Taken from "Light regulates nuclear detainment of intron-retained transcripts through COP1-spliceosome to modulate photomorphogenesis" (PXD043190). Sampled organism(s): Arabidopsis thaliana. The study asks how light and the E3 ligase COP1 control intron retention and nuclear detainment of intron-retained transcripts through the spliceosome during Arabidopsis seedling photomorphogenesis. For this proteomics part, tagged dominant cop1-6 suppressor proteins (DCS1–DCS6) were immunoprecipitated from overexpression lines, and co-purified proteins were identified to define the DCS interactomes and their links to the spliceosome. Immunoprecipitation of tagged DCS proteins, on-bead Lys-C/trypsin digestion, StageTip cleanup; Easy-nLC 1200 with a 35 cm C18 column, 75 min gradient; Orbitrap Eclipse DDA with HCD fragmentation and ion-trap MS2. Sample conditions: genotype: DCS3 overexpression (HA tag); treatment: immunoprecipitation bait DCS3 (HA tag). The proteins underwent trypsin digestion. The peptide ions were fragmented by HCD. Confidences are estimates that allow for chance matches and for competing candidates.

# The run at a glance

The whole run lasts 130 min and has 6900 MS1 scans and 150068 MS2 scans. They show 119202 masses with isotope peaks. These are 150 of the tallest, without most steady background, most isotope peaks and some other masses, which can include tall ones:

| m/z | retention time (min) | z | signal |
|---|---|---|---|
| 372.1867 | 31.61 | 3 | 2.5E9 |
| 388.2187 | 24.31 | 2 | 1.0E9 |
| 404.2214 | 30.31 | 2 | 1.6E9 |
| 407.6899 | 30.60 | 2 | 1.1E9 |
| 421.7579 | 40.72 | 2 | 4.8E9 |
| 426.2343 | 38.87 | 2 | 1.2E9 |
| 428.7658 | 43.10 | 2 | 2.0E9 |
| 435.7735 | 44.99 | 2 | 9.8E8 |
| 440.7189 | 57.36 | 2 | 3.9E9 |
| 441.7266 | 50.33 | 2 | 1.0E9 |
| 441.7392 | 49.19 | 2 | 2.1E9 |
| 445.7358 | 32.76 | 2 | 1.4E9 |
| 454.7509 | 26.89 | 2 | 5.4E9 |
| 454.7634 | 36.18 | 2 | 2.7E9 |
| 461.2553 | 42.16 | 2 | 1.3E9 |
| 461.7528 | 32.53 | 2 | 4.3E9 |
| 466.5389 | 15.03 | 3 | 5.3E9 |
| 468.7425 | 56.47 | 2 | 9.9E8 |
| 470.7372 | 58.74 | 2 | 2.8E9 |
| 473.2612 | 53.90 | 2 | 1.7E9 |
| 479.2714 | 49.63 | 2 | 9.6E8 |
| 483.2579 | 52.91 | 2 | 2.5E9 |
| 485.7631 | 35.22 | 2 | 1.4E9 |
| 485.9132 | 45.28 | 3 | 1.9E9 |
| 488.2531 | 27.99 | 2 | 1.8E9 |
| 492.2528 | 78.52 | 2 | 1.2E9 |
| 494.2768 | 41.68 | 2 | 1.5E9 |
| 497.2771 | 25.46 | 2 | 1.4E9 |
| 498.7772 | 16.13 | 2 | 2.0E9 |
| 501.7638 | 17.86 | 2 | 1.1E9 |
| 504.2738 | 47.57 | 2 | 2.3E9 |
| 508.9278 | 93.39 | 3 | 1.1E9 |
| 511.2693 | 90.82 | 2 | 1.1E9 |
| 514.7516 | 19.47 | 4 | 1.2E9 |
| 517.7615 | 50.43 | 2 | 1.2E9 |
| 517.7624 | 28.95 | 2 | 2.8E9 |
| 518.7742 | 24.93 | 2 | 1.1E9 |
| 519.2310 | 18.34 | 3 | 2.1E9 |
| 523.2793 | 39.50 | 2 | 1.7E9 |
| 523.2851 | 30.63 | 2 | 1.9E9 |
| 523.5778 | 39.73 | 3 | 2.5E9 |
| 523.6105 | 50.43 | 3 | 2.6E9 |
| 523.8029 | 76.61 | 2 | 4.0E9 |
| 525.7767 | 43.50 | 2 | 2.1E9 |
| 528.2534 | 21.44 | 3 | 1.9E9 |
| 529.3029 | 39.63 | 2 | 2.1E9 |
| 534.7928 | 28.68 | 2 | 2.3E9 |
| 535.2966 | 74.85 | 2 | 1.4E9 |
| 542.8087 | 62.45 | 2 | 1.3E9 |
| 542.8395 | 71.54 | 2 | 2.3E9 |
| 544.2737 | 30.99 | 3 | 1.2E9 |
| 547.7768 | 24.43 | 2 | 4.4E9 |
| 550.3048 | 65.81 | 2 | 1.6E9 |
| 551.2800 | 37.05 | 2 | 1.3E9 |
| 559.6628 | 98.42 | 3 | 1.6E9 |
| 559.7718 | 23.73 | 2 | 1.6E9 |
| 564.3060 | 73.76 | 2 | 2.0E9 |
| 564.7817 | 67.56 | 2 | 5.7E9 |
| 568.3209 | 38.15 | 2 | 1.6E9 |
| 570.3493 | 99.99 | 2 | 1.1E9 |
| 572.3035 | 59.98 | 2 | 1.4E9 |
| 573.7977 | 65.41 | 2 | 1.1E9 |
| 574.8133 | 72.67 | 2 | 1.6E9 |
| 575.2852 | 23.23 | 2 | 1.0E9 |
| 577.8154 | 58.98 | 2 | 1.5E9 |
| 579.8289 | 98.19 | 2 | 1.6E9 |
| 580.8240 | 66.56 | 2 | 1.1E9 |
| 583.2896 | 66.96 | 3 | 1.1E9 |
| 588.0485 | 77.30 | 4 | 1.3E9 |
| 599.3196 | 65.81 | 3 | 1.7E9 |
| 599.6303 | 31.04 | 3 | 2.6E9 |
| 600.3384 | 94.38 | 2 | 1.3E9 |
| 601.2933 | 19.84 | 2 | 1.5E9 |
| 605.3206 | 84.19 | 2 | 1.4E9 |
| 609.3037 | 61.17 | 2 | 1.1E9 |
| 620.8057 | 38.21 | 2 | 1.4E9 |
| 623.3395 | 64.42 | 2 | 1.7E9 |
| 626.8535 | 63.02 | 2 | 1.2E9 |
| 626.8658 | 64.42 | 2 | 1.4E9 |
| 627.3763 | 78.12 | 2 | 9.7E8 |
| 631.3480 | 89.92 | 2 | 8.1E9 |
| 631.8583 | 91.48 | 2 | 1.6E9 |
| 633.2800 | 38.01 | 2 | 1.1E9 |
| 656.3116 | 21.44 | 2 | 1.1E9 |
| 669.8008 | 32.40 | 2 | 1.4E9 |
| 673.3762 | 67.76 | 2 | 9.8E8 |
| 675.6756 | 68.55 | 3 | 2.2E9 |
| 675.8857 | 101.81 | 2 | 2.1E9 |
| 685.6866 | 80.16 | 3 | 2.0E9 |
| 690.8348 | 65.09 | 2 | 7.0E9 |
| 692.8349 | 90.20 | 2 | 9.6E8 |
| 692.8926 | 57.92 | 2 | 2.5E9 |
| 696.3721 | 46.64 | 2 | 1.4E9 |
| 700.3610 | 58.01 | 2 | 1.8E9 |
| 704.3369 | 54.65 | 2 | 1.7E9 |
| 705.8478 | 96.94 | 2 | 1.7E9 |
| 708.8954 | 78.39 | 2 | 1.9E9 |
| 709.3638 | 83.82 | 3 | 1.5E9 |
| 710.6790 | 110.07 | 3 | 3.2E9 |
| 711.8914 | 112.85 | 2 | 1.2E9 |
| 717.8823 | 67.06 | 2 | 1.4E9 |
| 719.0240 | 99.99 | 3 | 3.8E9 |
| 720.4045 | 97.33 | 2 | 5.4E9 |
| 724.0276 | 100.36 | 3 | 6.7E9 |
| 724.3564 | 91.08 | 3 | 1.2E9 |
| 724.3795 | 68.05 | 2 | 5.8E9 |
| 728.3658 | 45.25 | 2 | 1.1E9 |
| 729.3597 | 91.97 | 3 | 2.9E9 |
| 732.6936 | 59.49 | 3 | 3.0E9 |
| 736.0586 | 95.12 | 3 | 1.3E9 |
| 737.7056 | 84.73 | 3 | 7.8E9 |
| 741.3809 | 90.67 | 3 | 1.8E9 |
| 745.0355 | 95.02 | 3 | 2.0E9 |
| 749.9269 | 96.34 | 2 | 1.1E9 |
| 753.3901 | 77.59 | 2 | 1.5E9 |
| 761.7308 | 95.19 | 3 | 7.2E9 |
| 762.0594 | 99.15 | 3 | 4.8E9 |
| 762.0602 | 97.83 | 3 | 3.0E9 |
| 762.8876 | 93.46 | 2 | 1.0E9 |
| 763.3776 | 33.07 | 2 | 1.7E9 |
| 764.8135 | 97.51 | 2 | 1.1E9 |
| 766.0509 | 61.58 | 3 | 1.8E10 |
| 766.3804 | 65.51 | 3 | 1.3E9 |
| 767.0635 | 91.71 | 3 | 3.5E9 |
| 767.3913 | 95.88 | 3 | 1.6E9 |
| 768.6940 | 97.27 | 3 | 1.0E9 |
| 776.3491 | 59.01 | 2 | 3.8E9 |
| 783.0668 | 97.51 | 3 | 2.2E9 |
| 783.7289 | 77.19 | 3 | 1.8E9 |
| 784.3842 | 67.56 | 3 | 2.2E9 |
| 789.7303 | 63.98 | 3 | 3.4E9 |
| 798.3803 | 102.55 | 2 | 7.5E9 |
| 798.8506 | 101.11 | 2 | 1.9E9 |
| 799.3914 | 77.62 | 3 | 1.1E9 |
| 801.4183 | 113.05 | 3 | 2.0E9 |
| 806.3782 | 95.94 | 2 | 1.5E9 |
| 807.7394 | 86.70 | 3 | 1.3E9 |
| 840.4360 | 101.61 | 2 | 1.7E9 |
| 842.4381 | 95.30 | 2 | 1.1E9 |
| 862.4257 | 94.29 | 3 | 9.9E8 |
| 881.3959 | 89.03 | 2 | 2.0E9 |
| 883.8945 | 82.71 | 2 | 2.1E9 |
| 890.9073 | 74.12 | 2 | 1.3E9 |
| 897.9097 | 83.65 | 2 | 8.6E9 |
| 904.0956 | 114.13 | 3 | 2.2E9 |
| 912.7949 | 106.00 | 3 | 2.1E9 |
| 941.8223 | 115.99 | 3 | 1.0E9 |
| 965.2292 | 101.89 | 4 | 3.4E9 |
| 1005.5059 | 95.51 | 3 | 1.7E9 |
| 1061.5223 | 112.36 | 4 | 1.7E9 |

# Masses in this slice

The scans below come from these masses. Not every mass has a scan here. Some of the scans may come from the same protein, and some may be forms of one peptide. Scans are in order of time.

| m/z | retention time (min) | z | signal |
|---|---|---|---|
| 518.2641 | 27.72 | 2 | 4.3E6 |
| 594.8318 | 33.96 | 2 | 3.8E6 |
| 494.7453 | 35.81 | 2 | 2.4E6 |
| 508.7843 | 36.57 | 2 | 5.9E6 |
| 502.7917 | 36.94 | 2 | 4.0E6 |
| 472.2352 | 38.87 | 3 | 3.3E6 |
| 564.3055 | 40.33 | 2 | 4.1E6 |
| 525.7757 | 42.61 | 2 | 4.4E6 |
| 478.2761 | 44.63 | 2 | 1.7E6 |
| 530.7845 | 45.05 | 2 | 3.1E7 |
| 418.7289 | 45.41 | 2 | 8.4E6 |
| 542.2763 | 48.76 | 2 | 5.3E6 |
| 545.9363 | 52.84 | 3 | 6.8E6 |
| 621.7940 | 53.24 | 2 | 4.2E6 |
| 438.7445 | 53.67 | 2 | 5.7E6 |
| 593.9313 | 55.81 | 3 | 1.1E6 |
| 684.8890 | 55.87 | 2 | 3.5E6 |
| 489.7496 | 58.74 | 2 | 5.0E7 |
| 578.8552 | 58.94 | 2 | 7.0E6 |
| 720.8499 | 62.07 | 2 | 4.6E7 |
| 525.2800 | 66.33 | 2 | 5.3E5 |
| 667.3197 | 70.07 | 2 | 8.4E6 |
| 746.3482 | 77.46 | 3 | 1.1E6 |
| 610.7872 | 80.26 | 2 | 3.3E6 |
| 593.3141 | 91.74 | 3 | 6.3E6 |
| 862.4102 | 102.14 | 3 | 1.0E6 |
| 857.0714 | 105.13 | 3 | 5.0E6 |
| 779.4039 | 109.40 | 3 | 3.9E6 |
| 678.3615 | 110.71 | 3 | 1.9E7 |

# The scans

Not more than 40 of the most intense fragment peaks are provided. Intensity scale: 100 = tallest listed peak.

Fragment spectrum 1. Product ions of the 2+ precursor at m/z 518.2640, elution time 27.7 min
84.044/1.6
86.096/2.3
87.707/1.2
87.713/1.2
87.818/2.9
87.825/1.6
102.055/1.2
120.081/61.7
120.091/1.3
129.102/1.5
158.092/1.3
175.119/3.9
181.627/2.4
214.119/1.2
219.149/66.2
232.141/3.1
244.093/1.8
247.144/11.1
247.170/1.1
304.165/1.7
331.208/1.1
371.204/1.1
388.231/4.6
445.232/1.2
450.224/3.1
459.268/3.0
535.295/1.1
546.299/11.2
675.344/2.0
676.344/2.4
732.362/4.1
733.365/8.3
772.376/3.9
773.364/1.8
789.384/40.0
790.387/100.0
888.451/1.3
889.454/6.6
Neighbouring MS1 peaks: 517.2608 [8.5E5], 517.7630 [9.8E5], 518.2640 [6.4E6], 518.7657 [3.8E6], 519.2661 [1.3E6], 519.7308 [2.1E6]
Best match: FVGGESAGVGR, probability 0.99
Peak identities: 84.044 [immonium E-H2O] | 102.055 [immonium E] | 120.081 [immonium F] | 158.092 [y1-NH3] | 175.119 [y1] | 214.119 [int(VGG)] | 219.149 [a2] | 232.141 [y2] | 244.093 [int(GGE)] | 247.144 [b2] | 304.165 [b3] | 331.208 [y3] | 371.204 [y4-NH3] | 388.231 [y4] | 459.268 [y5] | 546.299 [y6] | 675.344 [y7] | 732.362 [y8] | 789.384 [y9] | 888.451 [y10]

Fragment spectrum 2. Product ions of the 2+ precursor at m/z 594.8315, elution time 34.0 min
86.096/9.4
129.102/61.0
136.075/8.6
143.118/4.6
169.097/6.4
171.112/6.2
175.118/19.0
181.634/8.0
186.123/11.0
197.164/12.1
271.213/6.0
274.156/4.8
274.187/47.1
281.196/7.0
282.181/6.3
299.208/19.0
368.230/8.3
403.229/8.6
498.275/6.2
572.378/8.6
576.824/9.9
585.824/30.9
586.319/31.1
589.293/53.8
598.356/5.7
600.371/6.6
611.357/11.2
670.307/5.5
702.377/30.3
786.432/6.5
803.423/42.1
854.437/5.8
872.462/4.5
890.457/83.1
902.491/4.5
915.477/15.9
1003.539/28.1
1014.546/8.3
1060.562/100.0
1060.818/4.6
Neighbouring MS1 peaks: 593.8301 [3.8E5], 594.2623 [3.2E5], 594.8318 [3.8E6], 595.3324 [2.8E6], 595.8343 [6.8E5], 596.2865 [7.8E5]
Best match: KGLSTIGEEVR, probability 0.99
Peak identities: 86.096 [immonium L/I] | 143.118 [int(GL-CO)] | 169.097 [b2-NH3] | 171.112 [int(GL)] | 175.118 [y1] | 186.123 [b2] | 271.213 [a3] | 274.187 [y2] | 281.196 [b3-H2O] | 282.181 [b3-NH3] | 299.208 [b3] | 368.230 [b4-H2O] | 403.229 [y3] | 572.378 [a6] | 585.824 [precursor-H2O^2] | 586.319 [precursor-NH3^2] | 589.293 [y5] | 600.371 [b6] | 702.377 [y6] | 786.432 [b8] | 803.423 [y7] | 890.457 [y8] | 915.477 [b9] | 1003.539 [y9] | 1014.546 [b10] | 1060.562 [y10]

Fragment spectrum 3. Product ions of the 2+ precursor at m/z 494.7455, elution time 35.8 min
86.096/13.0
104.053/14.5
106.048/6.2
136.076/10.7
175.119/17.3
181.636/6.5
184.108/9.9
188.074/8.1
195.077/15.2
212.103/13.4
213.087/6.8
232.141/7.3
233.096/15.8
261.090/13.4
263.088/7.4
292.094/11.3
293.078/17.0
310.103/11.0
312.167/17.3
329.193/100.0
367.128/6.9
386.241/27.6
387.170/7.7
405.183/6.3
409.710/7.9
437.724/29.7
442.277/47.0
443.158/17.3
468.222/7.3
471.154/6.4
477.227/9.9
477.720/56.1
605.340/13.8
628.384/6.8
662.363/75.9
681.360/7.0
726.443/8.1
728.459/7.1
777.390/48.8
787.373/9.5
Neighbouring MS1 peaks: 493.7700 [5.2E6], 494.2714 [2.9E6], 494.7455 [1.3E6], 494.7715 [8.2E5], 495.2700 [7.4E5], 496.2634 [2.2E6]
Best match: NPDGYLPGR, probability 0.99
Peak identities: 86.096 [immonium L/I] | 136.076 [immonium Y] | 175.119 [y1] | 184.108 [a2] | 195.077 [b2-NH3] | 212.103 [b2] | 213.087 [int(PD)] | 232.141 [y2] | 310.103 [b3-NH3] | 312.167 [y3-NH3] | 329.193 [y3] | 367.128 [b4-NH3] | 437.724 [y8^2] | 442.277 [y4] | 605.340 [y5] | 662.363 [y6] | 777.390 [y7]

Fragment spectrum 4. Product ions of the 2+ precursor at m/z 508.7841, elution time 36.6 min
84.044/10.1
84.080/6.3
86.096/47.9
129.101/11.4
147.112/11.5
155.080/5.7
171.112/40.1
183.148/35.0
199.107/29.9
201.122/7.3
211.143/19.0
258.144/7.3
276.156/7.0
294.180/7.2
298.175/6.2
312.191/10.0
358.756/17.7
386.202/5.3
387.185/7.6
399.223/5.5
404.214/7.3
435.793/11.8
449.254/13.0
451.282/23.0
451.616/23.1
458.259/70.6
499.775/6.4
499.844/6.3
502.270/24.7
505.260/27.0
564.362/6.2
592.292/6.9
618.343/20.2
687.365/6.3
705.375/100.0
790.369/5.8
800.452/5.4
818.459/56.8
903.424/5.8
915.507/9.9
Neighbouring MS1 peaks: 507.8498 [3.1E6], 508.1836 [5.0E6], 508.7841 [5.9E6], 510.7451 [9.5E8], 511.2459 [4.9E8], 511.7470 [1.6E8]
Best match: TPLSLTQEK, probability 0.99
Peak identities: 84.044 [immonium E-H2O] | 84.080 [immonium K-NH3] | 86.096 [immonium L/I] | 129.101 [y1-H2O] | 147.112 [y1] | 171.112 [a2] | 183.148 [int(PL-CO)] | 199.107 [b2] | 201.122 [int(LS)] | 211.143 [int(PL)] | 258.144 [y2-H2O] | 276.156 [y2] | 294.180 [b3-H2O] | 298.175 [int(PLS)] | 312.191 [b3] | 386.202 [y3-H2O] | 387.185 [y3-NH3] | 399.223 [b4] | 404.214 [y3] | 449.254 [y8-H2O^2] | 458.259 [y8^2] | 499.775 [precursor-H2O^2] | 505.260 [y4] | 618.343 [y5] | 687.365 [y6-H2O] | 705.375 [y6] | 800.452 [y7-H2O] | 818.459 [y7] | 915.507 [y8]

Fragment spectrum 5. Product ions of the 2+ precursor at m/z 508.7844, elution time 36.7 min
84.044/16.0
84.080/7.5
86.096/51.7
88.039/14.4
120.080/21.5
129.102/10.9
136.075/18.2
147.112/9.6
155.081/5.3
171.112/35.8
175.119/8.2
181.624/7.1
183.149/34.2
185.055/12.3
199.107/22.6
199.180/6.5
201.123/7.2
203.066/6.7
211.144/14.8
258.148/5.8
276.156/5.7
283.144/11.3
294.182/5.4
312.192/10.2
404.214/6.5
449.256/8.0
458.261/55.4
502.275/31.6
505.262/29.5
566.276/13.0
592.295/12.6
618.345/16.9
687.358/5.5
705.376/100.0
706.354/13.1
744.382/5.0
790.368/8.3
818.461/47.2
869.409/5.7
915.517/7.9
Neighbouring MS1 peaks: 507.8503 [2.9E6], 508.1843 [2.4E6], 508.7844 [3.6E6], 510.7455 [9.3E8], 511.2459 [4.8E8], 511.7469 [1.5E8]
The same precursor as scan 4 and at about the same time. The peaks in common include that scan's y2, y3, y4, y5, y6, y7, y8 and y8^2.
Best match: TPLSLTQEK, probability 0.99
Peak identities: 84.044 [immonium E-H2O] | 84.080 [immonium K-NH3] | 86.096 [immonium L/I] | 129.102 [y1-H2O] | 147.112 [y1] | 171.112 [a2] | 183.149 [int(PL-CO)] | 199.107 [b2] | 201.123 [int(LS)] | 211.144 [int(PL)] | 258.148 [y2-H2O] | 276.156 [y2] | 294.182 [b3-H2O] | 312.192 [b3] | 404.214 [y3] | 449.256 [y8-H2O^2] | 458.261 [y8^2] | 505.262 [y4] | 618.345 [y5] | 705.376 [y6] | 818.461 [y7] | 915.517 [y8]

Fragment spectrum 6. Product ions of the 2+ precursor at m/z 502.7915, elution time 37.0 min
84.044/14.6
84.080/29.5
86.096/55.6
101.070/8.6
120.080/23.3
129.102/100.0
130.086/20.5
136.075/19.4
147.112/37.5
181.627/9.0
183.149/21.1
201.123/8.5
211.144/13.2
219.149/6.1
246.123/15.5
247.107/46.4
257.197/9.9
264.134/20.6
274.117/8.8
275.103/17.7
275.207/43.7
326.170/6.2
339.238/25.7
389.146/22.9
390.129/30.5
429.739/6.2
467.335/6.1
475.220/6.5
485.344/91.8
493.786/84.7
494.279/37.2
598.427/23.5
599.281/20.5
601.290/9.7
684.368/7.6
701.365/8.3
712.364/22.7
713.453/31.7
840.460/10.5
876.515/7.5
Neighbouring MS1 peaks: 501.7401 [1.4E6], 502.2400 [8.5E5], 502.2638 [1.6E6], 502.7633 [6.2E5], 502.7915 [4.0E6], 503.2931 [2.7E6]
Best match: QYDLPIKK, probability 0.99
Peak identities: 84.044 [immonium Q-NH3] | 84.080 [immonium K-NH3] | 86.096 [immonium L/I] | 101.070 [a1] | 129.102 [y1-H2O] | 130.086 [y1-NH3] | 136.075 [immonium Y] | 147.112 [y1] | 183.149 [int(LP-CO)] | 211.144 [int(LP)] | 257.197 [y2-H2O] | 264.134 [a2] | 274.117 [b2-H2O] | 275.103 [b2-NH3] | 275.207 [y2] | 326.170 [int(DLP)] | 339.238 [int(PIK)] | 389.146 [b3-H2O] | 390.129 [b3-NH3] | 429.739 [b7^2] | 467.335 [y4-H2O] | 485.344 [y4] | 493.786 [precursor-H2O^2] | 494.279 [precursor-NH3^2] | 598.427 [y5] | 599.281 [b5-H2O] | 712.364 [b6-H2O] | 713.453 [y6] | 840.460 [b7-H2O] | 876.515 [y7]

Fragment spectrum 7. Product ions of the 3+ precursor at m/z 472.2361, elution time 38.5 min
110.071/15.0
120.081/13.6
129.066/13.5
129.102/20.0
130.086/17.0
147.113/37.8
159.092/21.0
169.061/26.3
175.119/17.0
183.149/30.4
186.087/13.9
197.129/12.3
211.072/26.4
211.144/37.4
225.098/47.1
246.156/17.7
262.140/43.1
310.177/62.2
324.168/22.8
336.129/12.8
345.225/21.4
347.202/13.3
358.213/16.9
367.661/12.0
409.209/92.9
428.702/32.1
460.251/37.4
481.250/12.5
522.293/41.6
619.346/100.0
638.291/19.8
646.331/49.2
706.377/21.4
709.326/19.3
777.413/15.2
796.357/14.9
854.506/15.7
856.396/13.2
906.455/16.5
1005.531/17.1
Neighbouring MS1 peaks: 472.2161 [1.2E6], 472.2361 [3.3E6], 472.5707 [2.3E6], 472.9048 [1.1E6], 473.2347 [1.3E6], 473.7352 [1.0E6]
Best match: GQSHVEASPLFDK, probability 0.99
Peak identities: 110.071 [immonium H] | 120.081 [immonium F] | 129.102 [y1-H2O] | 130.086 [y1-NH3] | 147.113 [y1] | 169.061 [b2-NH3] | 183.149 [int(PL-CO)] | 186.087 [b2] | 211.144 [int(PL)] | 225.098 [int(SH)] | 262.140 [y2] | 310.177 [y5^2] | 324.168 [int(SHV)] | 358.213 [int(PLF)] | 409.209 [y3] | 522.293 [y4] | 619.346 [y5] | 638.291 [b6] | 706.377 [y6] | 709.326 [b7] | 777.413 [y7] | 796.357 [b8] | 906.455 [y8] | 1005.531 [y9]

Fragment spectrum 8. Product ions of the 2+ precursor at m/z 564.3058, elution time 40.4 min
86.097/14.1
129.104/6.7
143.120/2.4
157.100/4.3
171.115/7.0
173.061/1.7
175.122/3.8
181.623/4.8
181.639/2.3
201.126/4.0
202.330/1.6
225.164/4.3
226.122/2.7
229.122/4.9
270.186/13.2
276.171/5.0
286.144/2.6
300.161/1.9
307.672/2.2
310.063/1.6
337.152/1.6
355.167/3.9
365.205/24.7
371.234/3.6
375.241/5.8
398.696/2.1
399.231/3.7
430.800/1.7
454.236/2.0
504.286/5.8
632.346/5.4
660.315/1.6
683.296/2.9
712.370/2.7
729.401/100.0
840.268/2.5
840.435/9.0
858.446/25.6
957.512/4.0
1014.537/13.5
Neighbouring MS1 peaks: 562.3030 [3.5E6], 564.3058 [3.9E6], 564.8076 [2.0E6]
Best match: LGVEPQEVTR, probability 0.99
Peak identities: 86.097 [immonium L/I] | 129.104 [int(GV-CO)] | 143.120 [a2] | 157.100 [int(GV)] | 171.115 [b2] | 175.122 [y1] | 201.126 [int(VT)] | 226.122 [int(PQ)] | 229.122 [int(VE)] | 270.186 [b3] | 276.171 [y2] | 286.144 [int(GVE)] | 307.672 [y5-H2O^2] | 355.167 [int(EPQ)] | 365.205 [y6^2] | 371.234 [a4] | 375.241 [y3] | 399.231 [b4] | 454.236 [int(VEPQ)] | 504.286 [y4] | 632.346 [y5] | 712.370 [y6-NH3] | 729.401 [y6] | 840.435 [y7-H2O] | 858.446 [y7] | 957.512 [y8] | 1014.537 [y9]

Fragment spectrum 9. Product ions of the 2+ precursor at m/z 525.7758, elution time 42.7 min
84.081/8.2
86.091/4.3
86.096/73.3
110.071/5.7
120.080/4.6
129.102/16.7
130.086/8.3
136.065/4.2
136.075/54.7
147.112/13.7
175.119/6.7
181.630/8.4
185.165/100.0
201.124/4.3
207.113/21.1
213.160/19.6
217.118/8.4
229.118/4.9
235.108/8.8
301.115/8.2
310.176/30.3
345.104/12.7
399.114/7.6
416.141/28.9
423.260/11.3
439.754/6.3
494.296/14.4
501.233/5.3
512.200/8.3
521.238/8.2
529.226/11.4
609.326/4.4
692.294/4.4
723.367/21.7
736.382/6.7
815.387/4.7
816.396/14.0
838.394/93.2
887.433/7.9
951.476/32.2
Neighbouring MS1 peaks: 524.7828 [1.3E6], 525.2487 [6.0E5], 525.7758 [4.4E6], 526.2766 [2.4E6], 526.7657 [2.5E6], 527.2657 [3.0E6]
Best match: VLDNDALYK, probability 0.99
Peak identities: 84.081 [immonium K-NH3] | 86.096 [immonium L/I] | 129.102 [y1-H2O] | 130.086 [y1-NH3] | 136.075 [immonium Y] | 147.112 [y1] | 185.165 [a2] | 201.124 [int(LD-CO)] | 213.160 [b2] | 229.118 [int(LD)] | 301.115 [int(NDA)] | 310.176 [y2] | 345.104 [int(DND)] | 416.141 [int(DNDA)] | 423.260 [y3] | 494.296 [y4] | 609.326 [y5] | 723.367 [y6] | 838.394 [y7] | 951.476 [y8]

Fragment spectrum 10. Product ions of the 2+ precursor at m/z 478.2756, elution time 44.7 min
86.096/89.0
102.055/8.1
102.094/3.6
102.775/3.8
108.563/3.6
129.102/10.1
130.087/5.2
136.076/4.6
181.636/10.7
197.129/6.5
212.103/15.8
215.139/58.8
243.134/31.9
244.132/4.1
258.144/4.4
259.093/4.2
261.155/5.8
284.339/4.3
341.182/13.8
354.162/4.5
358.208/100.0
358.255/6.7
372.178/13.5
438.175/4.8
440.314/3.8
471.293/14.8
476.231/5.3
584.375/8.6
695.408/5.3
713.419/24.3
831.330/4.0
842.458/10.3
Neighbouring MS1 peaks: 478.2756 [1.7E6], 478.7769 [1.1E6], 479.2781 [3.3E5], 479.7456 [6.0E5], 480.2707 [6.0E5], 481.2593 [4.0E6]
Best match: LEEILPNK, probability 0.99
Peak identities: 86.096 [immonium L/I] | 102.055 [immonium E] | 129.102 [y1-H2O] | 130.087 [y1-NH3] | 212.103 [int(PN)] | 215.139 [a2] | 243.134 [b2] | 244.132 [y2-NH3] | 259.093 [int(EE)] | 261.155 [y2] | 341.182 [y3-NH3] | 354.162 [b3-H2O] | 358.208 [y3] | 372.178 [b3] | 471.293 [y4] | 584.375 [y5] | 695.408 [b6] | 713.419 [y6] | 842.458 [y7]

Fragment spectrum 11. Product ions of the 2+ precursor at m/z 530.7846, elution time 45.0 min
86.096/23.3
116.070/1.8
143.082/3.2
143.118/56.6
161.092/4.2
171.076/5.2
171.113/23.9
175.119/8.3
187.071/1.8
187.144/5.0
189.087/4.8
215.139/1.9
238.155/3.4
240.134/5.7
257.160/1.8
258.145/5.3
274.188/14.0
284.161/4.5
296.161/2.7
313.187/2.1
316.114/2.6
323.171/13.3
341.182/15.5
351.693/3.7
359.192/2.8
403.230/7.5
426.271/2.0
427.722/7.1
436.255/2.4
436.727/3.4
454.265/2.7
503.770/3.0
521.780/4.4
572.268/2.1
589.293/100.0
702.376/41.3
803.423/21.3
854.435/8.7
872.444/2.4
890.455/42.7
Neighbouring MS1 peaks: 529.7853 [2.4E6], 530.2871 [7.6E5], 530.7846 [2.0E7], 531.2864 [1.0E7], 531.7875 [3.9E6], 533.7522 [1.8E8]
Relative to scan 2, this peptide measures about 128.09 Da lighter. Shared peaks include scan 2's y1, y2, y3, y5, y6, y7 and y8. Shifted by that mass: scan 2's b3 to 171.113 (b2 here).
Best match: GLSTIGEEVR, probability 0.99
Peak identities: 86.096 [immonium L/I] | 143.118 [a2] | 161.092 [int(ST-CO)] | 171.076 [int(ST-H2O)] | 171.113 [b2] | 175.119 [y1] | 187.071 [int(GE)] | 187.144 [int(TI-CO)] | 189.087 [int(ST)] | 215.139 [int(TI)] | 240.134 [b3-H2O] | 257.160 [y2-NH3] | 258.145 [b3] | 274.188 [y2] | 316.114 [int(GEE)] | 341.182 [b4-H2O] | 351.693 [y6^2] | 359.192 [b4] | 403.230 [y3] | 436.727 [y8-H2O^2] | 454.265 [b5-H2O] | 521.780 [precursor-H2O^2] | 572.268 [y5-NH3] | 589.293 [y5] | 702.376 [y6] | 803.423 [y7] | 872.444 [y8-H2O] | 890.455 [y8]

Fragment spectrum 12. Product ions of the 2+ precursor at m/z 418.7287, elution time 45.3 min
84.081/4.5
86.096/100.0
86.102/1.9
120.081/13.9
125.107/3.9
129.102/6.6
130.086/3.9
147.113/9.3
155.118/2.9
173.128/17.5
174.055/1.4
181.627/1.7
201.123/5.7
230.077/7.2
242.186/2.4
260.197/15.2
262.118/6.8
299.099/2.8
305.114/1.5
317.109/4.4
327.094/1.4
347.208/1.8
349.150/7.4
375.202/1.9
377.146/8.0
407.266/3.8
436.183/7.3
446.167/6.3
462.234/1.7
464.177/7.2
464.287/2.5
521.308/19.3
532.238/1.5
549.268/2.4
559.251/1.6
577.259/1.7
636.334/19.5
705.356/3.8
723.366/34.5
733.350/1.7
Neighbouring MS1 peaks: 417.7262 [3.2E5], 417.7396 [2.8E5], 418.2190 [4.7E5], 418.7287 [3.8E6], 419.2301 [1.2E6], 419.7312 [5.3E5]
Best match: LSDGGFLK, probability 0.99
Peak identities: 84.081 [immonium K-NH3] | 86.096 [immonium L/I] | 120.081 [immonium F] | 129.102 [y1-H2O] | 130.086 [y1-NH3] | 147.113 [y1] | 173.128 [a2] | 201.123 [b2] | 230.077 [int(DGG)] | 242.186 [y2-H2O] | 260.197 [y2] | 262.118 [int(GGF)] | 317.109 [int(SDGG)] | 375.202 [int(GGFL)] | 377.146 [int(DGGF)] | 407.266 [y3] | 464.287 [y4] | 521.308 [y5] | 549.268 [a6] | 559.251 [b6-H2O] | 577.259 [b6] | 636.334 [y6] | 705.356 [y7-H2O] | 723.366 [y7]

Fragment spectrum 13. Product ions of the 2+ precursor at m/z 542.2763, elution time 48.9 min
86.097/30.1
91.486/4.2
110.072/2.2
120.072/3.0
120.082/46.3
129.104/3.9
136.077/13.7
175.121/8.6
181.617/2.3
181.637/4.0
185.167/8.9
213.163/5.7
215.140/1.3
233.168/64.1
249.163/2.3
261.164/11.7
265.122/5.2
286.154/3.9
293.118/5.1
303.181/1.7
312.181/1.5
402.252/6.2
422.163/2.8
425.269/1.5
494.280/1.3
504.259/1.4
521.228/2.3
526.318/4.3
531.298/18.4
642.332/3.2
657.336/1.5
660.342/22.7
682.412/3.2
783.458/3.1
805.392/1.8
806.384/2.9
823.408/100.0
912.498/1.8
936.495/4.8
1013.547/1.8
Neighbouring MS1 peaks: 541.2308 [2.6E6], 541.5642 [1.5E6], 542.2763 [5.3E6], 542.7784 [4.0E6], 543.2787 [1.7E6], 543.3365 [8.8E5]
Best match: FIYEEVQR, probability 0.99
Peak identities: 86.097 [immonium L/I] | 120.082 [immonium F] | 136.077 [immonium Y] | 175.121 [y1] | 233.168 [a2] | 261.164 [b2] | 265.122 [int(YE-CO)] | 286.154 [y2-NH3] | 293.118 [int(YE)] | 303.181 [y2] | 402.252 [y3] | 422.163 [int(YEE)] | 531.298 [y4] | 642.332 [y5-H2O] | 660.342 [y5] | 805.392 [y6-H2O] | 806.384 [y6-NH3] | 823.408 [y6] | 936.495 [y7]

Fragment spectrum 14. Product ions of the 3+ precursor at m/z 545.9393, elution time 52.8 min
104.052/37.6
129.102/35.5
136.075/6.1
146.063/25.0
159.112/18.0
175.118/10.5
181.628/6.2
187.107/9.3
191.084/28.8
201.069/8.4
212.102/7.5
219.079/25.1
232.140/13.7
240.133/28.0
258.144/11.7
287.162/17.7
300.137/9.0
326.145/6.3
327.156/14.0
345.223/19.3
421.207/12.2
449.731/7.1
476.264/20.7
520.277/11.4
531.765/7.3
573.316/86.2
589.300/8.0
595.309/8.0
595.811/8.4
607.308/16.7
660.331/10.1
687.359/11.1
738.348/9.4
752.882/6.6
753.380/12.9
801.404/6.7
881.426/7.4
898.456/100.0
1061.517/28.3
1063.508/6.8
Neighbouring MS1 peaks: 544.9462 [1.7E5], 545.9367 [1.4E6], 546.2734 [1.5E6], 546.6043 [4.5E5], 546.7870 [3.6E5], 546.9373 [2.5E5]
Best match: MSVEKYPNNPMLGR, probability 0.99
Peak identities: 104.052 [immonium M] | 136.075 [immonium Y] | 159.112 [int(SV-CO)] | 175.118 [y1] | 187.107 [int(SV)] | 191.084 [a2] | 201.069 [b2-H2O] | 212.102 [int(PN)] | 219.079 [b2] | 232.140 [y2] | 240.133 [int(EK-H2O)] | 258.144 [int(EK)] | 287.162 [y5^2] | 300.137 [b3-H2O] | 326.145 [int(PNN)] | 345.223 [y3] | 421.207 [int(EKY)] | 449.731 [y8^2] | 476.264 [y4] | 520.277 [int(VEKY)] | 573.316 [y5] | 595.309 [y10^2] | 595.811 [y10^2+i] | 687.359 [y6] | 738.348 [b6] | 752.882 [y13^2] | 801.404 [y7] | 881.426 [y8-NH3] | 898.456 [y8] | 1061.517 [y9]

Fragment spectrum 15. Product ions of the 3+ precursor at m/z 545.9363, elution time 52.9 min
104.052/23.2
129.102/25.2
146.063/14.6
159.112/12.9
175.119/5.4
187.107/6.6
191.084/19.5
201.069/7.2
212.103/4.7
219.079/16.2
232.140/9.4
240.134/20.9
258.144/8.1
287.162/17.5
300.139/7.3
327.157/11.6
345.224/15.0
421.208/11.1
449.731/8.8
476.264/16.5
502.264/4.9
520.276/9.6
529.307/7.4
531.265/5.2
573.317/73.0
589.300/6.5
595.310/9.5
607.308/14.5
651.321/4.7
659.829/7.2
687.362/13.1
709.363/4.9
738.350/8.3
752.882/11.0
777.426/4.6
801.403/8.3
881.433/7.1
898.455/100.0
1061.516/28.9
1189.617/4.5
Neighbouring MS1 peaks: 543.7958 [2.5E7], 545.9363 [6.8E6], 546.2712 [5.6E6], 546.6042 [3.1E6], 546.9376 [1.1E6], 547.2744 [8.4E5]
Same precursor as scan 14 and at about the same time. The peaks in common include that scan's y5^2, y6, y7, y8, y8^2, y9, y10^2 and y13^2.
Best match: MSVEKYPNNPMLGR, probability 0.99
Peak identities: 104.052 [immonium M] | 159.112 [int(SV-CO)] | 175.119 [y1] | 187.107 [int(SV)] | 191.084 [a2] | 201.069 [b2-H2O] | 212.103 [int(PN)] | 219.079 [b2] | 232.140 [y2] | 240.134 [int(EK-H2O)] | 258.144 [int(EK)] | 287.162 [y5^2] | 300.139 [b3-H2O] | 345.224 [y3] | 421.208 [int(EKY)] | 449.731 [y8^2] | 476.264 [y4] | 520.276 [int(VEKY)] | 531.265 [y9^2] | 573.317 [y5] | 595.310 [y10^2] | 651.321 [y11-NH3^2] | 659.829 [y11^2] | 687.362 [y6] | 709.363 [y12^2] | 738.350 [b6] | 752.882 [y13^2] | 801.403 [y7] | 881.433 [y8-NH3] | 898.455 [y8] | 1061.516 [y9] | 1189.617 [y10]

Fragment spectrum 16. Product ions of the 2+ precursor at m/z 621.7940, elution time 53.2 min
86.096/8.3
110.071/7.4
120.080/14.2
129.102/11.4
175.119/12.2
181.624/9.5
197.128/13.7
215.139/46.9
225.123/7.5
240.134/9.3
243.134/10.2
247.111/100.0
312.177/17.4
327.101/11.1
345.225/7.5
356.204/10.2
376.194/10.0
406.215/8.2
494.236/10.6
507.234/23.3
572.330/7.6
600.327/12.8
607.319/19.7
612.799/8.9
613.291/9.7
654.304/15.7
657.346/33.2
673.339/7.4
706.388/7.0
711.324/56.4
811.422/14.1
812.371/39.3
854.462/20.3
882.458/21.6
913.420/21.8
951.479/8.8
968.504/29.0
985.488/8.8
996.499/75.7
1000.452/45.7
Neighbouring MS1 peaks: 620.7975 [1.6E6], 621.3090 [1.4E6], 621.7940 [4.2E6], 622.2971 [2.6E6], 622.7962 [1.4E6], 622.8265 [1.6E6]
Best match: ELSTTGFMSNR, probability 0.99
Peak identities: 86.096 [immonium L/I] | 120.080 [immonium F] | 175.119 [y1] | 215.139 [a2] | 225.123 [b2-H2O] | 243.134 [b2] | 376.194 [y3] | 507.234 [y4] | 654.304 [y5] | 711.324 [y6] | 812.371 [y7] | 913.420 [y8] | 1000.452 [y9]

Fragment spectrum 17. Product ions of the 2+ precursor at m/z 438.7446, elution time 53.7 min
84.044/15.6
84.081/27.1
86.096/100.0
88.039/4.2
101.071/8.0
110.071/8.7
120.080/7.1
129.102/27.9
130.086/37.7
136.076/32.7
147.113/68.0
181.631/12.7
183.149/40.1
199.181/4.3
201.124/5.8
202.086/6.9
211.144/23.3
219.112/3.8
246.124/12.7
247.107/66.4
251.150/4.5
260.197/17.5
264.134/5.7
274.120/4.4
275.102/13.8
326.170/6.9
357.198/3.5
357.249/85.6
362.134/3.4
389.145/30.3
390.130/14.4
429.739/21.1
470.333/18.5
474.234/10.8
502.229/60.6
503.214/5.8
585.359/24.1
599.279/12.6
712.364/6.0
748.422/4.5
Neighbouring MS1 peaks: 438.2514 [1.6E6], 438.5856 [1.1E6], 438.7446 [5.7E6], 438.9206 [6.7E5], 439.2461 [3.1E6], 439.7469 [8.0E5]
Relative to scan 6, the neutral mass is about 128.09 Da lighter. Shared peaks include scan 6's y1. Shifted by that mass: scan 6's y4 to 357.249 (y3 here), y5 to 470.333 (y4 here), y6 to 585.359 (y5 here), y7 to 748.422 (y6 here).
Best match: QYDLPIK, probability 0.99
Peak identities: 84.044 [immonium Q-NH3] | 84.081 [immonium K-NH3] | 86.096 [immonium L/I] | 88.039 [immonium D] | 101.071 [a1] | 129.102 [y1-H2O] | 130.086 [y1-NH3] | 136.076 [immonium Y] | 147.113 [y1] | 183.149 [int(LP-CO)] | 211.144 [int(LP)] | 260.197 [y2] | 264.134 [a2] | 274.120 [b2-H2O] | 275.102 [b2-NH3] | 326.170 [int(DLP)] | 357.249 [y3] | 389.145 [b3-H2O] | 390.130 [b3-NH3] | 429.739 [precursor-H2O^2] | 470.333 [y4] | 502.229 [b4-H2O] | 503.214 [b4-NH3] | 585.359 [y5] | 599.279 [b5-H2O] | 712.364 [b6-H2O] | 748.422 [y6]

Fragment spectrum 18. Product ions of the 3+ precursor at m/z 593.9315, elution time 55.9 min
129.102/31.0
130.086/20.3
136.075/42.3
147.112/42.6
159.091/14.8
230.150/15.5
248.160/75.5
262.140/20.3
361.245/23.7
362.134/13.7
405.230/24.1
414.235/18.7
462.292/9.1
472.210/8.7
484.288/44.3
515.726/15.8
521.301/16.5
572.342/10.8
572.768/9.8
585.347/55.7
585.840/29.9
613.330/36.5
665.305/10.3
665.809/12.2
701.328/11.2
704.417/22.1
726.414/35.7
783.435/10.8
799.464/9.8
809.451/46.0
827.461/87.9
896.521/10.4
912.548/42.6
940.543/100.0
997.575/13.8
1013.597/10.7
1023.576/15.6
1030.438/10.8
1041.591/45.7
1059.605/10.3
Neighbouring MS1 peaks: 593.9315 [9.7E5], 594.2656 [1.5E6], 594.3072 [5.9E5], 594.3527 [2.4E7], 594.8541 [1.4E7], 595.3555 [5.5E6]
Best match: ESYAWLSHNTDVDDK, probability 0.90
Peak identities: 129.102 [y1-H2O] | 130.086 [y1-NH3] | 136.075 [immonium Y] | 147.112 [y1] | 159.091 [immonium W] | 262.140 [y2] | 362.134 [b3-H2O] | 472.210 [y8^2] | 515.726 [y9^2] | 665.305 [y11^2] | 665.809 [y11^2+i] | 1030.438 [y9]
Apparently also in the isolation window: RVLDELTLTK (2+), giving 248.160 [y2] | 361.245 [y3] | 462.292 [y4] | 484.288 [b4] | 613.330 [b5] | 704.417 [y6] | 726.414 [b6] | 827.461 [b7] | 940.543 [b8] | 1041.591 [b9]

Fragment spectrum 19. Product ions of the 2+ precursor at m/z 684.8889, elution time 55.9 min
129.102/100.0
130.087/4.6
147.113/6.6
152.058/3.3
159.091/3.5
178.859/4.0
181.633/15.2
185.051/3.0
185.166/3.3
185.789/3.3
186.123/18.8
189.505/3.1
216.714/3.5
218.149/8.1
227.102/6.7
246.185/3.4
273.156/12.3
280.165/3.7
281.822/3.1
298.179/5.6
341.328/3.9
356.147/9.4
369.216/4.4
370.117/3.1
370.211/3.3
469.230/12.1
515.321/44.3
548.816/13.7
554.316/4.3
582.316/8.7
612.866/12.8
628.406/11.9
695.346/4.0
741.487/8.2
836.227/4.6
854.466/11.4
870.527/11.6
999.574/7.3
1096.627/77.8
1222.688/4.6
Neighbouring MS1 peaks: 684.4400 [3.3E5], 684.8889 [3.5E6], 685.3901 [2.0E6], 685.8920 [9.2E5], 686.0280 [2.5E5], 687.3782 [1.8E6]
Best match: SGKPEEILPSLAK, probability 0.99
Peak identities: 129.102 [y1-H2O] | 130.087 [y1-NH3] | 147.113 [y1] | 186.123 [int(GK)] | 218.149 [y2] | 227.102 [int(PE)] | 273.156 [b3] | 280.165 [int(LPS-H2O)] | 298.179 [int(LPS)] | 356.147 [int(PEE)] | 369.216 [int(PSLA)] | 370.211 [b4] | 469.230 [int(PEEI)] | 515.321 [y5] | 548.816 [y10^2] | 582.316 [int(PEEIL)] | 612.866 [y11^2] | 628.406 [y6] | 741.487 [y7] | 854.466 [b8] | 870.527 [y8] | 999.574 [y9] | 1096.627 [y10] | 1222.688 [b12]

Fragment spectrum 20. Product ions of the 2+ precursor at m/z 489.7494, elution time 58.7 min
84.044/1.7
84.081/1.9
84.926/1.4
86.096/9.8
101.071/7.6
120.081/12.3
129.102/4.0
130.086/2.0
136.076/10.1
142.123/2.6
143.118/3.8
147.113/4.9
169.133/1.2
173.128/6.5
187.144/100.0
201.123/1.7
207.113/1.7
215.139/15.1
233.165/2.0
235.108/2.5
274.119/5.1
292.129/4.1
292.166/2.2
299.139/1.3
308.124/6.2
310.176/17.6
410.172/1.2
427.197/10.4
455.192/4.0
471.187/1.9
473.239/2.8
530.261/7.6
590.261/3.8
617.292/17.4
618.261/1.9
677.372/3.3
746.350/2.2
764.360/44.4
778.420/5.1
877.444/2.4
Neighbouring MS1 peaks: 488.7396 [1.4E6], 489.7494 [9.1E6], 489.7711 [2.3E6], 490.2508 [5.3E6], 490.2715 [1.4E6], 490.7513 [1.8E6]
Best match: TLFSGYYK, probability 0.99
Peak identities: 84.081 [immonium K-NH3] | 86.096 [immonium L/I] | 120.081 [immonium F] | 129.102 [y1-H2O] | 130.086 [y1-NH3] | 136.076 [immonium Y] | 147.113 [y1] | 187.144 [a2] | 207.113 [int(FS-CO)] | 215.139 [b2] | 235.108 [int(FS)] | 274.119 [int(FSG-H2O)] | 292.129 [int(FSG)] | 292.166 [y2-H2O] | 308.124 [int(SGY)] | 310.176 [y2] | 455.192 [int(FSGY)] | 471.187 [int(SGYY)] | 473.239 [y3] | 530.261 [y4] | 617.292 [y5] | 746.350 [y6-H2O] | 764.360 [y6] | 877.444 [y7]

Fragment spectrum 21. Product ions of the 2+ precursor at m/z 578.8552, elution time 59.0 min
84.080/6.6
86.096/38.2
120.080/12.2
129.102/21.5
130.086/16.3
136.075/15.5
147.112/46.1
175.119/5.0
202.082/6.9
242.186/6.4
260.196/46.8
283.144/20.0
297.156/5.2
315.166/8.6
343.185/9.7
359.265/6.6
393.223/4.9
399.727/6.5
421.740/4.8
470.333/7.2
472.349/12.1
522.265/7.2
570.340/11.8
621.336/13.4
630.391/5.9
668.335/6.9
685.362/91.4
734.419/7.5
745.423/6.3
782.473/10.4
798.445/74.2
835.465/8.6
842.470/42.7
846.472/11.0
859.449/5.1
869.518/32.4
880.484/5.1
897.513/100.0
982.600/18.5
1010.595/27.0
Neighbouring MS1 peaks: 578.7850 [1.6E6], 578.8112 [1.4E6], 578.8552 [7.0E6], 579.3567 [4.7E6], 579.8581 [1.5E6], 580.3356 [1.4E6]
Best match: RISVNDLVIK, probability 0.99
Peak identities: 84.080 [immonium K-NH3] | 86.096 [immonium L/I] | 129.102 [y1-H2O] | 130.086 [y1-NH3] | 147.112 [y1] | 242.186 [y2-H2O] | 260.196 [y2] | 343.185 [b6^2] | 359.265 [y3] | 399.727 [b7^2] | 472.349 [y4] | 570.340 [b5] | 668.335 [b6-NH3] | 685.362 [b6] | 782.473 [y7-H2O] | 798.445 [b7] | 869.518 [a8] | 880.484 [b8-NH3] | 897.513 [b8] | 982.600 [y9-H2O] | 1010.595 [b9]

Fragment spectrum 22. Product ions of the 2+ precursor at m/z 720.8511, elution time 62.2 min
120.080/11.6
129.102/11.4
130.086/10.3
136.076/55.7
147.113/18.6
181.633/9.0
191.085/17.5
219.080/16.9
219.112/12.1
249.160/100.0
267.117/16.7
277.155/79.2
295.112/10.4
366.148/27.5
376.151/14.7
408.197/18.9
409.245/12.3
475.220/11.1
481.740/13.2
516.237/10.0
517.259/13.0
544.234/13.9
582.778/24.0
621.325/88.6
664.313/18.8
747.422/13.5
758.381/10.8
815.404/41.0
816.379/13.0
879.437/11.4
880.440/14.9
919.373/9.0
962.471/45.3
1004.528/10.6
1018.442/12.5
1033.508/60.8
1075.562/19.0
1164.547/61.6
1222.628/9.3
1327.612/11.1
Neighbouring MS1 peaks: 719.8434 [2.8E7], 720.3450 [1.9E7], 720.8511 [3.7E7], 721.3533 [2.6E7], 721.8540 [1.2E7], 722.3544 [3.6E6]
Best match: no peptide assigned

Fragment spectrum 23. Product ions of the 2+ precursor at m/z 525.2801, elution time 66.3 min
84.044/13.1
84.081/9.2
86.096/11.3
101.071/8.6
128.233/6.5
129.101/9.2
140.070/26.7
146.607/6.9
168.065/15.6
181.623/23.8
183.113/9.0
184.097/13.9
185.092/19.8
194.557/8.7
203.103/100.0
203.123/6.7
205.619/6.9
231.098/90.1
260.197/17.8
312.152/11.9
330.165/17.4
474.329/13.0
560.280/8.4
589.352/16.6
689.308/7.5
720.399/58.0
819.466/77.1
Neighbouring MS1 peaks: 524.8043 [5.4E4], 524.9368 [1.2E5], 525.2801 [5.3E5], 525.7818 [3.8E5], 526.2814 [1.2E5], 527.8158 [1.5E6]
Best match: TEVMDTLLK, probability 0.99
Peak identities: 84.044 [immonium E-H2O] | 84.081 [immonium K-NH3] | 86.096 [immonium L/I] | 129.101 [y1-H2O] | 203.103 [a2] | 231.098 [b2] | 260.197 [y2] | 312.152 [b3-H2O] | 330.165 [b3] | 474.329 [y4] | 589.352 [y5] | 720.399 [y6] | 819.466 [y7]

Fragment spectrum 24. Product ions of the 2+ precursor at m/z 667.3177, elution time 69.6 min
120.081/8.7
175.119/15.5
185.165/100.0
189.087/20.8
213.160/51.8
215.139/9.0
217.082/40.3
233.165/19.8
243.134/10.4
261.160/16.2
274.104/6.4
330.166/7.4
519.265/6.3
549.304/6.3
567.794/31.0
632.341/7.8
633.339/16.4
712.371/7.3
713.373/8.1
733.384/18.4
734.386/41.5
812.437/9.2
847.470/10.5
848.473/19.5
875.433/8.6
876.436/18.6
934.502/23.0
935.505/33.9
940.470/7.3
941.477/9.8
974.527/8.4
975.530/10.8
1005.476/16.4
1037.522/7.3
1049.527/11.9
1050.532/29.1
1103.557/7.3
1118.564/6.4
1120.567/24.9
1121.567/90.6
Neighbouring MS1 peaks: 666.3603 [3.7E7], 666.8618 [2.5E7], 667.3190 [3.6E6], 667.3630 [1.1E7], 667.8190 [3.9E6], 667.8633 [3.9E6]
Best match: SEIEYYAM(ox)LAK, probability 0.70
Peak identities: 189.087 [a2] | 217.082 [b2] | 330.166 [b3] | 549.304 [y5] | 712.371 [y6] | 875.433 [y7]

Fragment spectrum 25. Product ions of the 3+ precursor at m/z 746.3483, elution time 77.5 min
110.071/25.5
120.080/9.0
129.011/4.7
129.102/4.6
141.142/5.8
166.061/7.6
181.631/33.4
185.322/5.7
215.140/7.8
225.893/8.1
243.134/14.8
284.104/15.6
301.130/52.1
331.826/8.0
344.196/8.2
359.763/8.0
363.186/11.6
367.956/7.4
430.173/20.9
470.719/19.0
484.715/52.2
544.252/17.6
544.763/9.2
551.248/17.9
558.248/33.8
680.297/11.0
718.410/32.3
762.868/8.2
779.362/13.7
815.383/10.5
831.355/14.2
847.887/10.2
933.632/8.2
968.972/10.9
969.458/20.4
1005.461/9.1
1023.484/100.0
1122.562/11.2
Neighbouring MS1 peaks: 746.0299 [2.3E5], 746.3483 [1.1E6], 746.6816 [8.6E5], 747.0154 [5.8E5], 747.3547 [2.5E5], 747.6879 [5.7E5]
Best match: YHEISGSGHFVPFVEGMTDK, probability 0.99
Peak identities: 110.071 [immonium H] | 120.080 [immonium F] | 129.102 [y1-H2O] | 215.140 [int(EI-CO)] | 243.134 [int(EI)] | 301.130 [b2] | 344.196 [int(FVP)] | 363.186 [y3] | 430.173 [b3] | 484.715 [b9^2] | 551.248 [y5] | 558.248 [b10^2] | 680.297 [y6] | 779.362 [y7] | 831.355 [b8] | 847.887 [y16^2] | 968.972 [y18^2] | 1005.461 [y9-H2O] | 1023.484 [y9] | 1122.562 [y10]

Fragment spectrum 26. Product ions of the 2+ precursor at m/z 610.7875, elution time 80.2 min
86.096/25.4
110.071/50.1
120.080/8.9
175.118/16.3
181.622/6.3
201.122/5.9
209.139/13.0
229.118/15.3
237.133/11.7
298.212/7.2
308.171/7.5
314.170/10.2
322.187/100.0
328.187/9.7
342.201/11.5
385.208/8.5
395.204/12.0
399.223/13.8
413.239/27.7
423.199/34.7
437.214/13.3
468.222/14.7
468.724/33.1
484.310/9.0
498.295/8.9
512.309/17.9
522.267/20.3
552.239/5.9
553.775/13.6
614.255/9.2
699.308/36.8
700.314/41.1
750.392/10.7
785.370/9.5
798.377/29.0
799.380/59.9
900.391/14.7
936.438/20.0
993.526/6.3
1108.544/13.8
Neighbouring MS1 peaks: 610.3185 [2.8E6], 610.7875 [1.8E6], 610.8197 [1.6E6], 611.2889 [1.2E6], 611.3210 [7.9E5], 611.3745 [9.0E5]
Best match: DGLHVFDDFR, probability 0.99
Peak identities: 86.096 [immonium L/I] | 110.071 [immonium H] | 120.080 [immonium F] | 175.118 [y1] | 209.139 [int(HV-CO)] | 237.133 [int(HV)] | 308.171 [int(GLH)] | 322.187 [y2] | 395.204 [a4] | 423.199 [b4] | 437.214 [y3] | 468.222 [y7^2] | 522.267 [b5] | 552.239 [y4] | 699.308 [y5] | 798.377 [y6]

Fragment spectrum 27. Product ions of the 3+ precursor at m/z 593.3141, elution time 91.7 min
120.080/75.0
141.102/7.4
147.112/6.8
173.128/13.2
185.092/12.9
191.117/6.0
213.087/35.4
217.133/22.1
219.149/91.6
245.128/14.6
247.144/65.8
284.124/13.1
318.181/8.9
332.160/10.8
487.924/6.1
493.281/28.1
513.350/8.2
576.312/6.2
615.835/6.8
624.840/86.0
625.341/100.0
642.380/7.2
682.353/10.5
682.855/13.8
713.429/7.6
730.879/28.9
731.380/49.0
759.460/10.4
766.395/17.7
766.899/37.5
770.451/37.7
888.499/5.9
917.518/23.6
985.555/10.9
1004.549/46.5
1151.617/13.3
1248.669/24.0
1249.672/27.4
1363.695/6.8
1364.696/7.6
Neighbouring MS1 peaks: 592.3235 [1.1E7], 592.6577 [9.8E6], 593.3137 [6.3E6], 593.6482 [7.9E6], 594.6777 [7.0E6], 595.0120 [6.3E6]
Best match: VFAPDPFSFGAERPIK, probability 0.99
Peak identities: 120.080 [immonium F] | 147.112 [y1] | 185.092 [int(PD-CO)] | 213.087 [int(PD)] | 217.133 [int(PF-CO)] | 219.149 [a2] | 245.128 [int(PF)] | 247.144 [b2] | 284.124 [int(APD)] | 318.181 [b3] | 332.160 [int(PFS)] | 513.350 [y4] | 576.312 [y10^2] | 615.835 [y11-H2O^2] | 624.840 [y11^2] | 625.341 [y11^2+i] | 682.353 [y12^2] | 682.855 [y12^2+i] | 713.429 [y6] | 730.879 [y13^2] | 731.380 [y13^2+i] | 766.395 [y14^2] | 770.451 [y7] | 917.518 [y8] | 1004.549 [y9] | 1151.617 [y10] | 1248.669 [y11] | 1249.672 [y11+i] | 1363.695 [y12] | 1364.696 [y12+i]

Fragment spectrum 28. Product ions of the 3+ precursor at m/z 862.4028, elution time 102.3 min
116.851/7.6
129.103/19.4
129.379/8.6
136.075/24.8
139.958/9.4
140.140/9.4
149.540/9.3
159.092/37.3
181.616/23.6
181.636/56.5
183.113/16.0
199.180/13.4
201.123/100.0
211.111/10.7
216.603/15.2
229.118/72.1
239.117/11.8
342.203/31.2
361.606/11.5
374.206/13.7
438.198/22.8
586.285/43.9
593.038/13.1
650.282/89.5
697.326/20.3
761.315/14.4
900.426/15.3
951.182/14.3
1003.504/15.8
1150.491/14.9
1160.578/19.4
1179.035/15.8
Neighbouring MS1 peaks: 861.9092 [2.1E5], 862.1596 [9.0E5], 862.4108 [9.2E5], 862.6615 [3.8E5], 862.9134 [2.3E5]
Best match: EVLIDGWLHTGDVGEWQPDGSM(ox)K, probability 0.60
Peak identities: 129.103 [y1-H2O] | 159.092 [immonium W] | 201.123 [a2] | 211.111 [b2-H2O] | 229.118 [b2] | 342.203 [b3] | 374.206 [y4-CH4SO] | 438.198 [y4] | 586.285 [y6-CH4SO] | 650.282 [y6] | 761.315 [y7-NH3] | 900.426 [y8-CH4SO] | 1150.491 [y10] | 1179.035 [y21^2]

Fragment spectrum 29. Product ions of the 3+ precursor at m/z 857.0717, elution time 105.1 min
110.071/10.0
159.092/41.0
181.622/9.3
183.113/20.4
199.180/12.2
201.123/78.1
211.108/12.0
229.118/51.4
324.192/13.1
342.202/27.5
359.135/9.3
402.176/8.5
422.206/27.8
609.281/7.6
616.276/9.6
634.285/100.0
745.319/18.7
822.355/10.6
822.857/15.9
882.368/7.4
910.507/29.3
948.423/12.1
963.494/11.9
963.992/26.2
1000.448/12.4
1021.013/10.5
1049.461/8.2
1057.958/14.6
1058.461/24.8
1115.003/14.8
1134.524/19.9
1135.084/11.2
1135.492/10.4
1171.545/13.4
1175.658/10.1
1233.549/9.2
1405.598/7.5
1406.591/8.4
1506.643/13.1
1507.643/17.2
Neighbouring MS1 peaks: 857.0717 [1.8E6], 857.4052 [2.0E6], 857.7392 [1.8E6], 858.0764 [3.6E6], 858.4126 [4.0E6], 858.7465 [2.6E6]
Best match: EVLIDGWLHTGDVGEWQPDGSMK, probability 0.99
Peak identities: 110.071 [immonium H] | 159.092 [immonium W] | 201.123 [a2] | 211.108 [b2-H2O] | 229.118 [b2] | 324.192 [b3-H2O] | 342.202 [b3] | 359.135 [int(DGW)] | 422.206 [y4] | 616.276 [y6-H2O] | 634.285 [y6] | 745.319 [y7-NH3] | 822.355 [y15^2] | 822.857 [y15^2+i] | 948.423 [y8] | 1000.448 [y18^2] | 1049.461 [y19-NH3^2] | 1057.958 [y19^2] | 1058.461 [y19^2+i] | 1233.549 [y11] | 1405.598 [y13] | 1406.591 [y13+i] | 1506.643 [y14] | 1507.643 [y14+i]

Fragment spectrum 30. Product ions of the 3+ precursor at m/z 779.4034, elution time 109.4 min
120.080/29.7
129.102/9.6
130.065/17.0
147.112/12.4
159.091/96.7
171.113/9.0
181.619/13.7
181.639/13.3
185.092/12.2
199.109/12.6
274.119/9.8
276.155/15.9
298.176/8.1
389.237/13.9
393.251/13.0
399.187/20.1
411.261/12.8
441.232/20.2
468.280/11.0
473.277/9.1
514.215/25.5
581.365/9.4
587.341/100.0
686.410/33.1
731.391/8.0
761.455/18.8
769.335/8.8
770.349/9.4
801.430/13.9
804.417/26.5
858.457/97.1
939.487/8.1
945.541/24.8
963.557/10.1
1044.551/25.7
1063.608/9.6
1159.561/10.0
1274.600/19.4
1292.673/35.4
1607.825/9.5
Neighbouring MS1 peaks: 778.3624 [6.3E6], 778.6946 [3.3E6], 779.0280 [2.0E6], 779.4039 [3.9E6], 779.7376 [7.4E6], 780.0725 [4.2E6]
Best match: IPLSLGPTPSVDDWGDVPTLEK, probability 0.98
Peak identities: 129.102 [y1-H2O] | 147.112 [y1] | 159.091 [immonium W] | 171.113 [int(LG)] | 185.092 [int(PS)] | 199.109 [int(PT)] | 276.155 [y2] | 298.176 [int(PLS)] | 389.237 [y3] | 393.251 [b4-H2O] | 399.187 [int(PSVD)] | 411.261 [b4] | 441.232 [int(PTLE)] | 468.280 [int(PLSLG)] | 514.215 [int(PSVDD)] | 581.365 [b6] | 587.341 [y5] | 686.410 [y6] | 761.455 [b8-H2O] | 801.430 [y7] | 858.457 [y8] | 945.541 [b10-H2O] | 963.557 [b10] | 1044.551 [y9] | 1159.561 [y10] | 1274.600 [y11] | 1292.673 [b13]

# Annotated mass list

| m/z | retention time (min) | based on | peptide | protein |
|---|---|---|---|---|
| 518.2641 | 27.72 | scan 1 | FVGGESAGVGR | CRYD |
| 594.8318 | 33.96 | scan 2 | KGLSTIGEEVR | At3g13930 (or a close relative) |
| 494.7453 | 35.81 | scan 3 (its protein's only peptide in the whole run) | NPDGYLPGR | hypothetical protein (A0A7G2EAH8) (rests on one peptide) |
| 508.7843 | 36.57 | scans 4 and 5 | TPLSLTQEK | SWC4 |
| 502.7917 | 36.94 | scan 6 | QYDLPIKK | LACS4 |
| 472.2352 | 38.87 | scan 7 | GQSHVEASPLFDK | LACS4 |
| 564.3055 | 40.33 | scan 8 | LGVEPQEVTR | CRYD |
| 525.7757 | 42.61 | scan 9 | VLDNDALYK | CRYD |
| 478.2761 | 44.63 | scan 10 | LEEILPNK | TFCD |
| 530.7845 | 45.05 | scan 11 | GLSTIGEEVR | At3g13930 (or a close relative) |
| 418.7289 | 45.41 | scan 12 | LSDGGFLK | LACS4 |
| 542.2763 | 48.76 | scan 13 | FIYEEVQR | CRYD |
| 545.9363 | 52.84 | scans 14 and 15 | MSVEKYPNNPMLGR | LACS4 |
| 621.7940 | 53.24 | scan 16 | ELSTTGFMSNR | CRYD |
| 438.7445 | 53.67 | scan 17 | QYDLPIK | LACS4 |
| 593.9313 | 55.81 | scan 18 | ESYAWLSHNTDVDDK | STT3A |
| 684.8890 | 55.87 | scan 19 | SGKPEEILPSLAK | CRYD |
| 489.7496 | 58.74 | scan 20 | TLFSGYYK | LACS4 (or a close relative) |
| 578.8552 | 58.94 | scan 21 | RISVNDLVIK | At3g13930 |
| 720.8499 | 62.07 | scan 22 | unlabelled | - |
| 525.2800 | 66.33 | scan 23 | TEVMDTLLK | TFCD |
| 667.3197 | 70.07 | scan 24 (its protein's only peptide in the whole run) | SEIEYYAM(ox)LAK (uncertain) | RPL30A (or a close relative), if the peptide is right (rests on one peptide) |
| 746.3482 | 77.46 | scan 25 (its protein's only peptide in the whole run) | YHEISGSGHFVPFVEGMTDK | Alpha/beta-Hydrolases superfamily protein (A0A1I9LMU3) (rests on one peptide) |
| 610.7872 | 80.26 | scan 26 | DGLHVFDDFR | STT3A |
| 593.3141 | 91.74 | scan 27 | VFAPDPFSFGAERPIK | SWC4 |
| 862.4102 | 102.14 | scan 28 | EVLIDGWLHTGDVGEWQPDGSM(ox)K (uncertain) | LACS4, if the peptide is right |
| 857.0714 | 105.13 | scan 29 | EVLIDGWLHTGDVGEWQPDGSMK | LACS4 |
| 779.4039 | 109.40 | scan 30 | IPLSLGPTPSVDDWGDVPTLEK | CRYD |
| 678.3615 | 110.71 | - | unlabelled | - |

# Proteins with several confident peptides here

- Scans 1, 8, 9, 13, 16, 19 and 30: 7 peptides of Cryptochrome DASH, chloroplastic/mitochondrial (CRYD, Q84KJ5). These scans cover residues 96-104, 164-176, 257-288, 292-302, 345-352 and 426-436 of its 569 residues.
- Scans 2, 11 and 21: 3 peptides of Dihydrolipoyllysine-residue acetyltransferase component 2 of pyruvate dehydrogenase complex, mitochondrial (At3g13930, Q8RWN9). These scans cover residues 364-373 and 423-433 of its 539 residues. 2 of the peptides could also come from a close relative.
- Scans 4, 5 and 27: 2 peptides of SWR1-complex protein 4 (SWC4, Q8VZL6). These scans cover residues 15-23 and 396-411 of its 441 residues.
- Scans 6, 7, 12, 14, 15, 17, 20 and 29: 7 peptides of Long chain acyl-CoA synthetase 4 (LACS4, Q9T0A0). These scans cover residues 53-66, 214-221, 337-344, 362-374, 477-484 and 491-513 of its 666 residues. 1 of the peptides could also come from a close relative. Scan 28 may belong here too.
- Scans 10 and 23: 2 peptides of Tubulin-folding cofactor D (TFCD, Q8L5R3). These scans cover residues 867-875 and 978-985 of its 1254 residues.
- Scans 18 and 26: 2 peptides of Dolichyl-diphosphooligosaccharide--protein glycosyltransferase subunit STT3A (STT3A, Q93ZY3). These scans cover residues 557-581 of its 779 residues.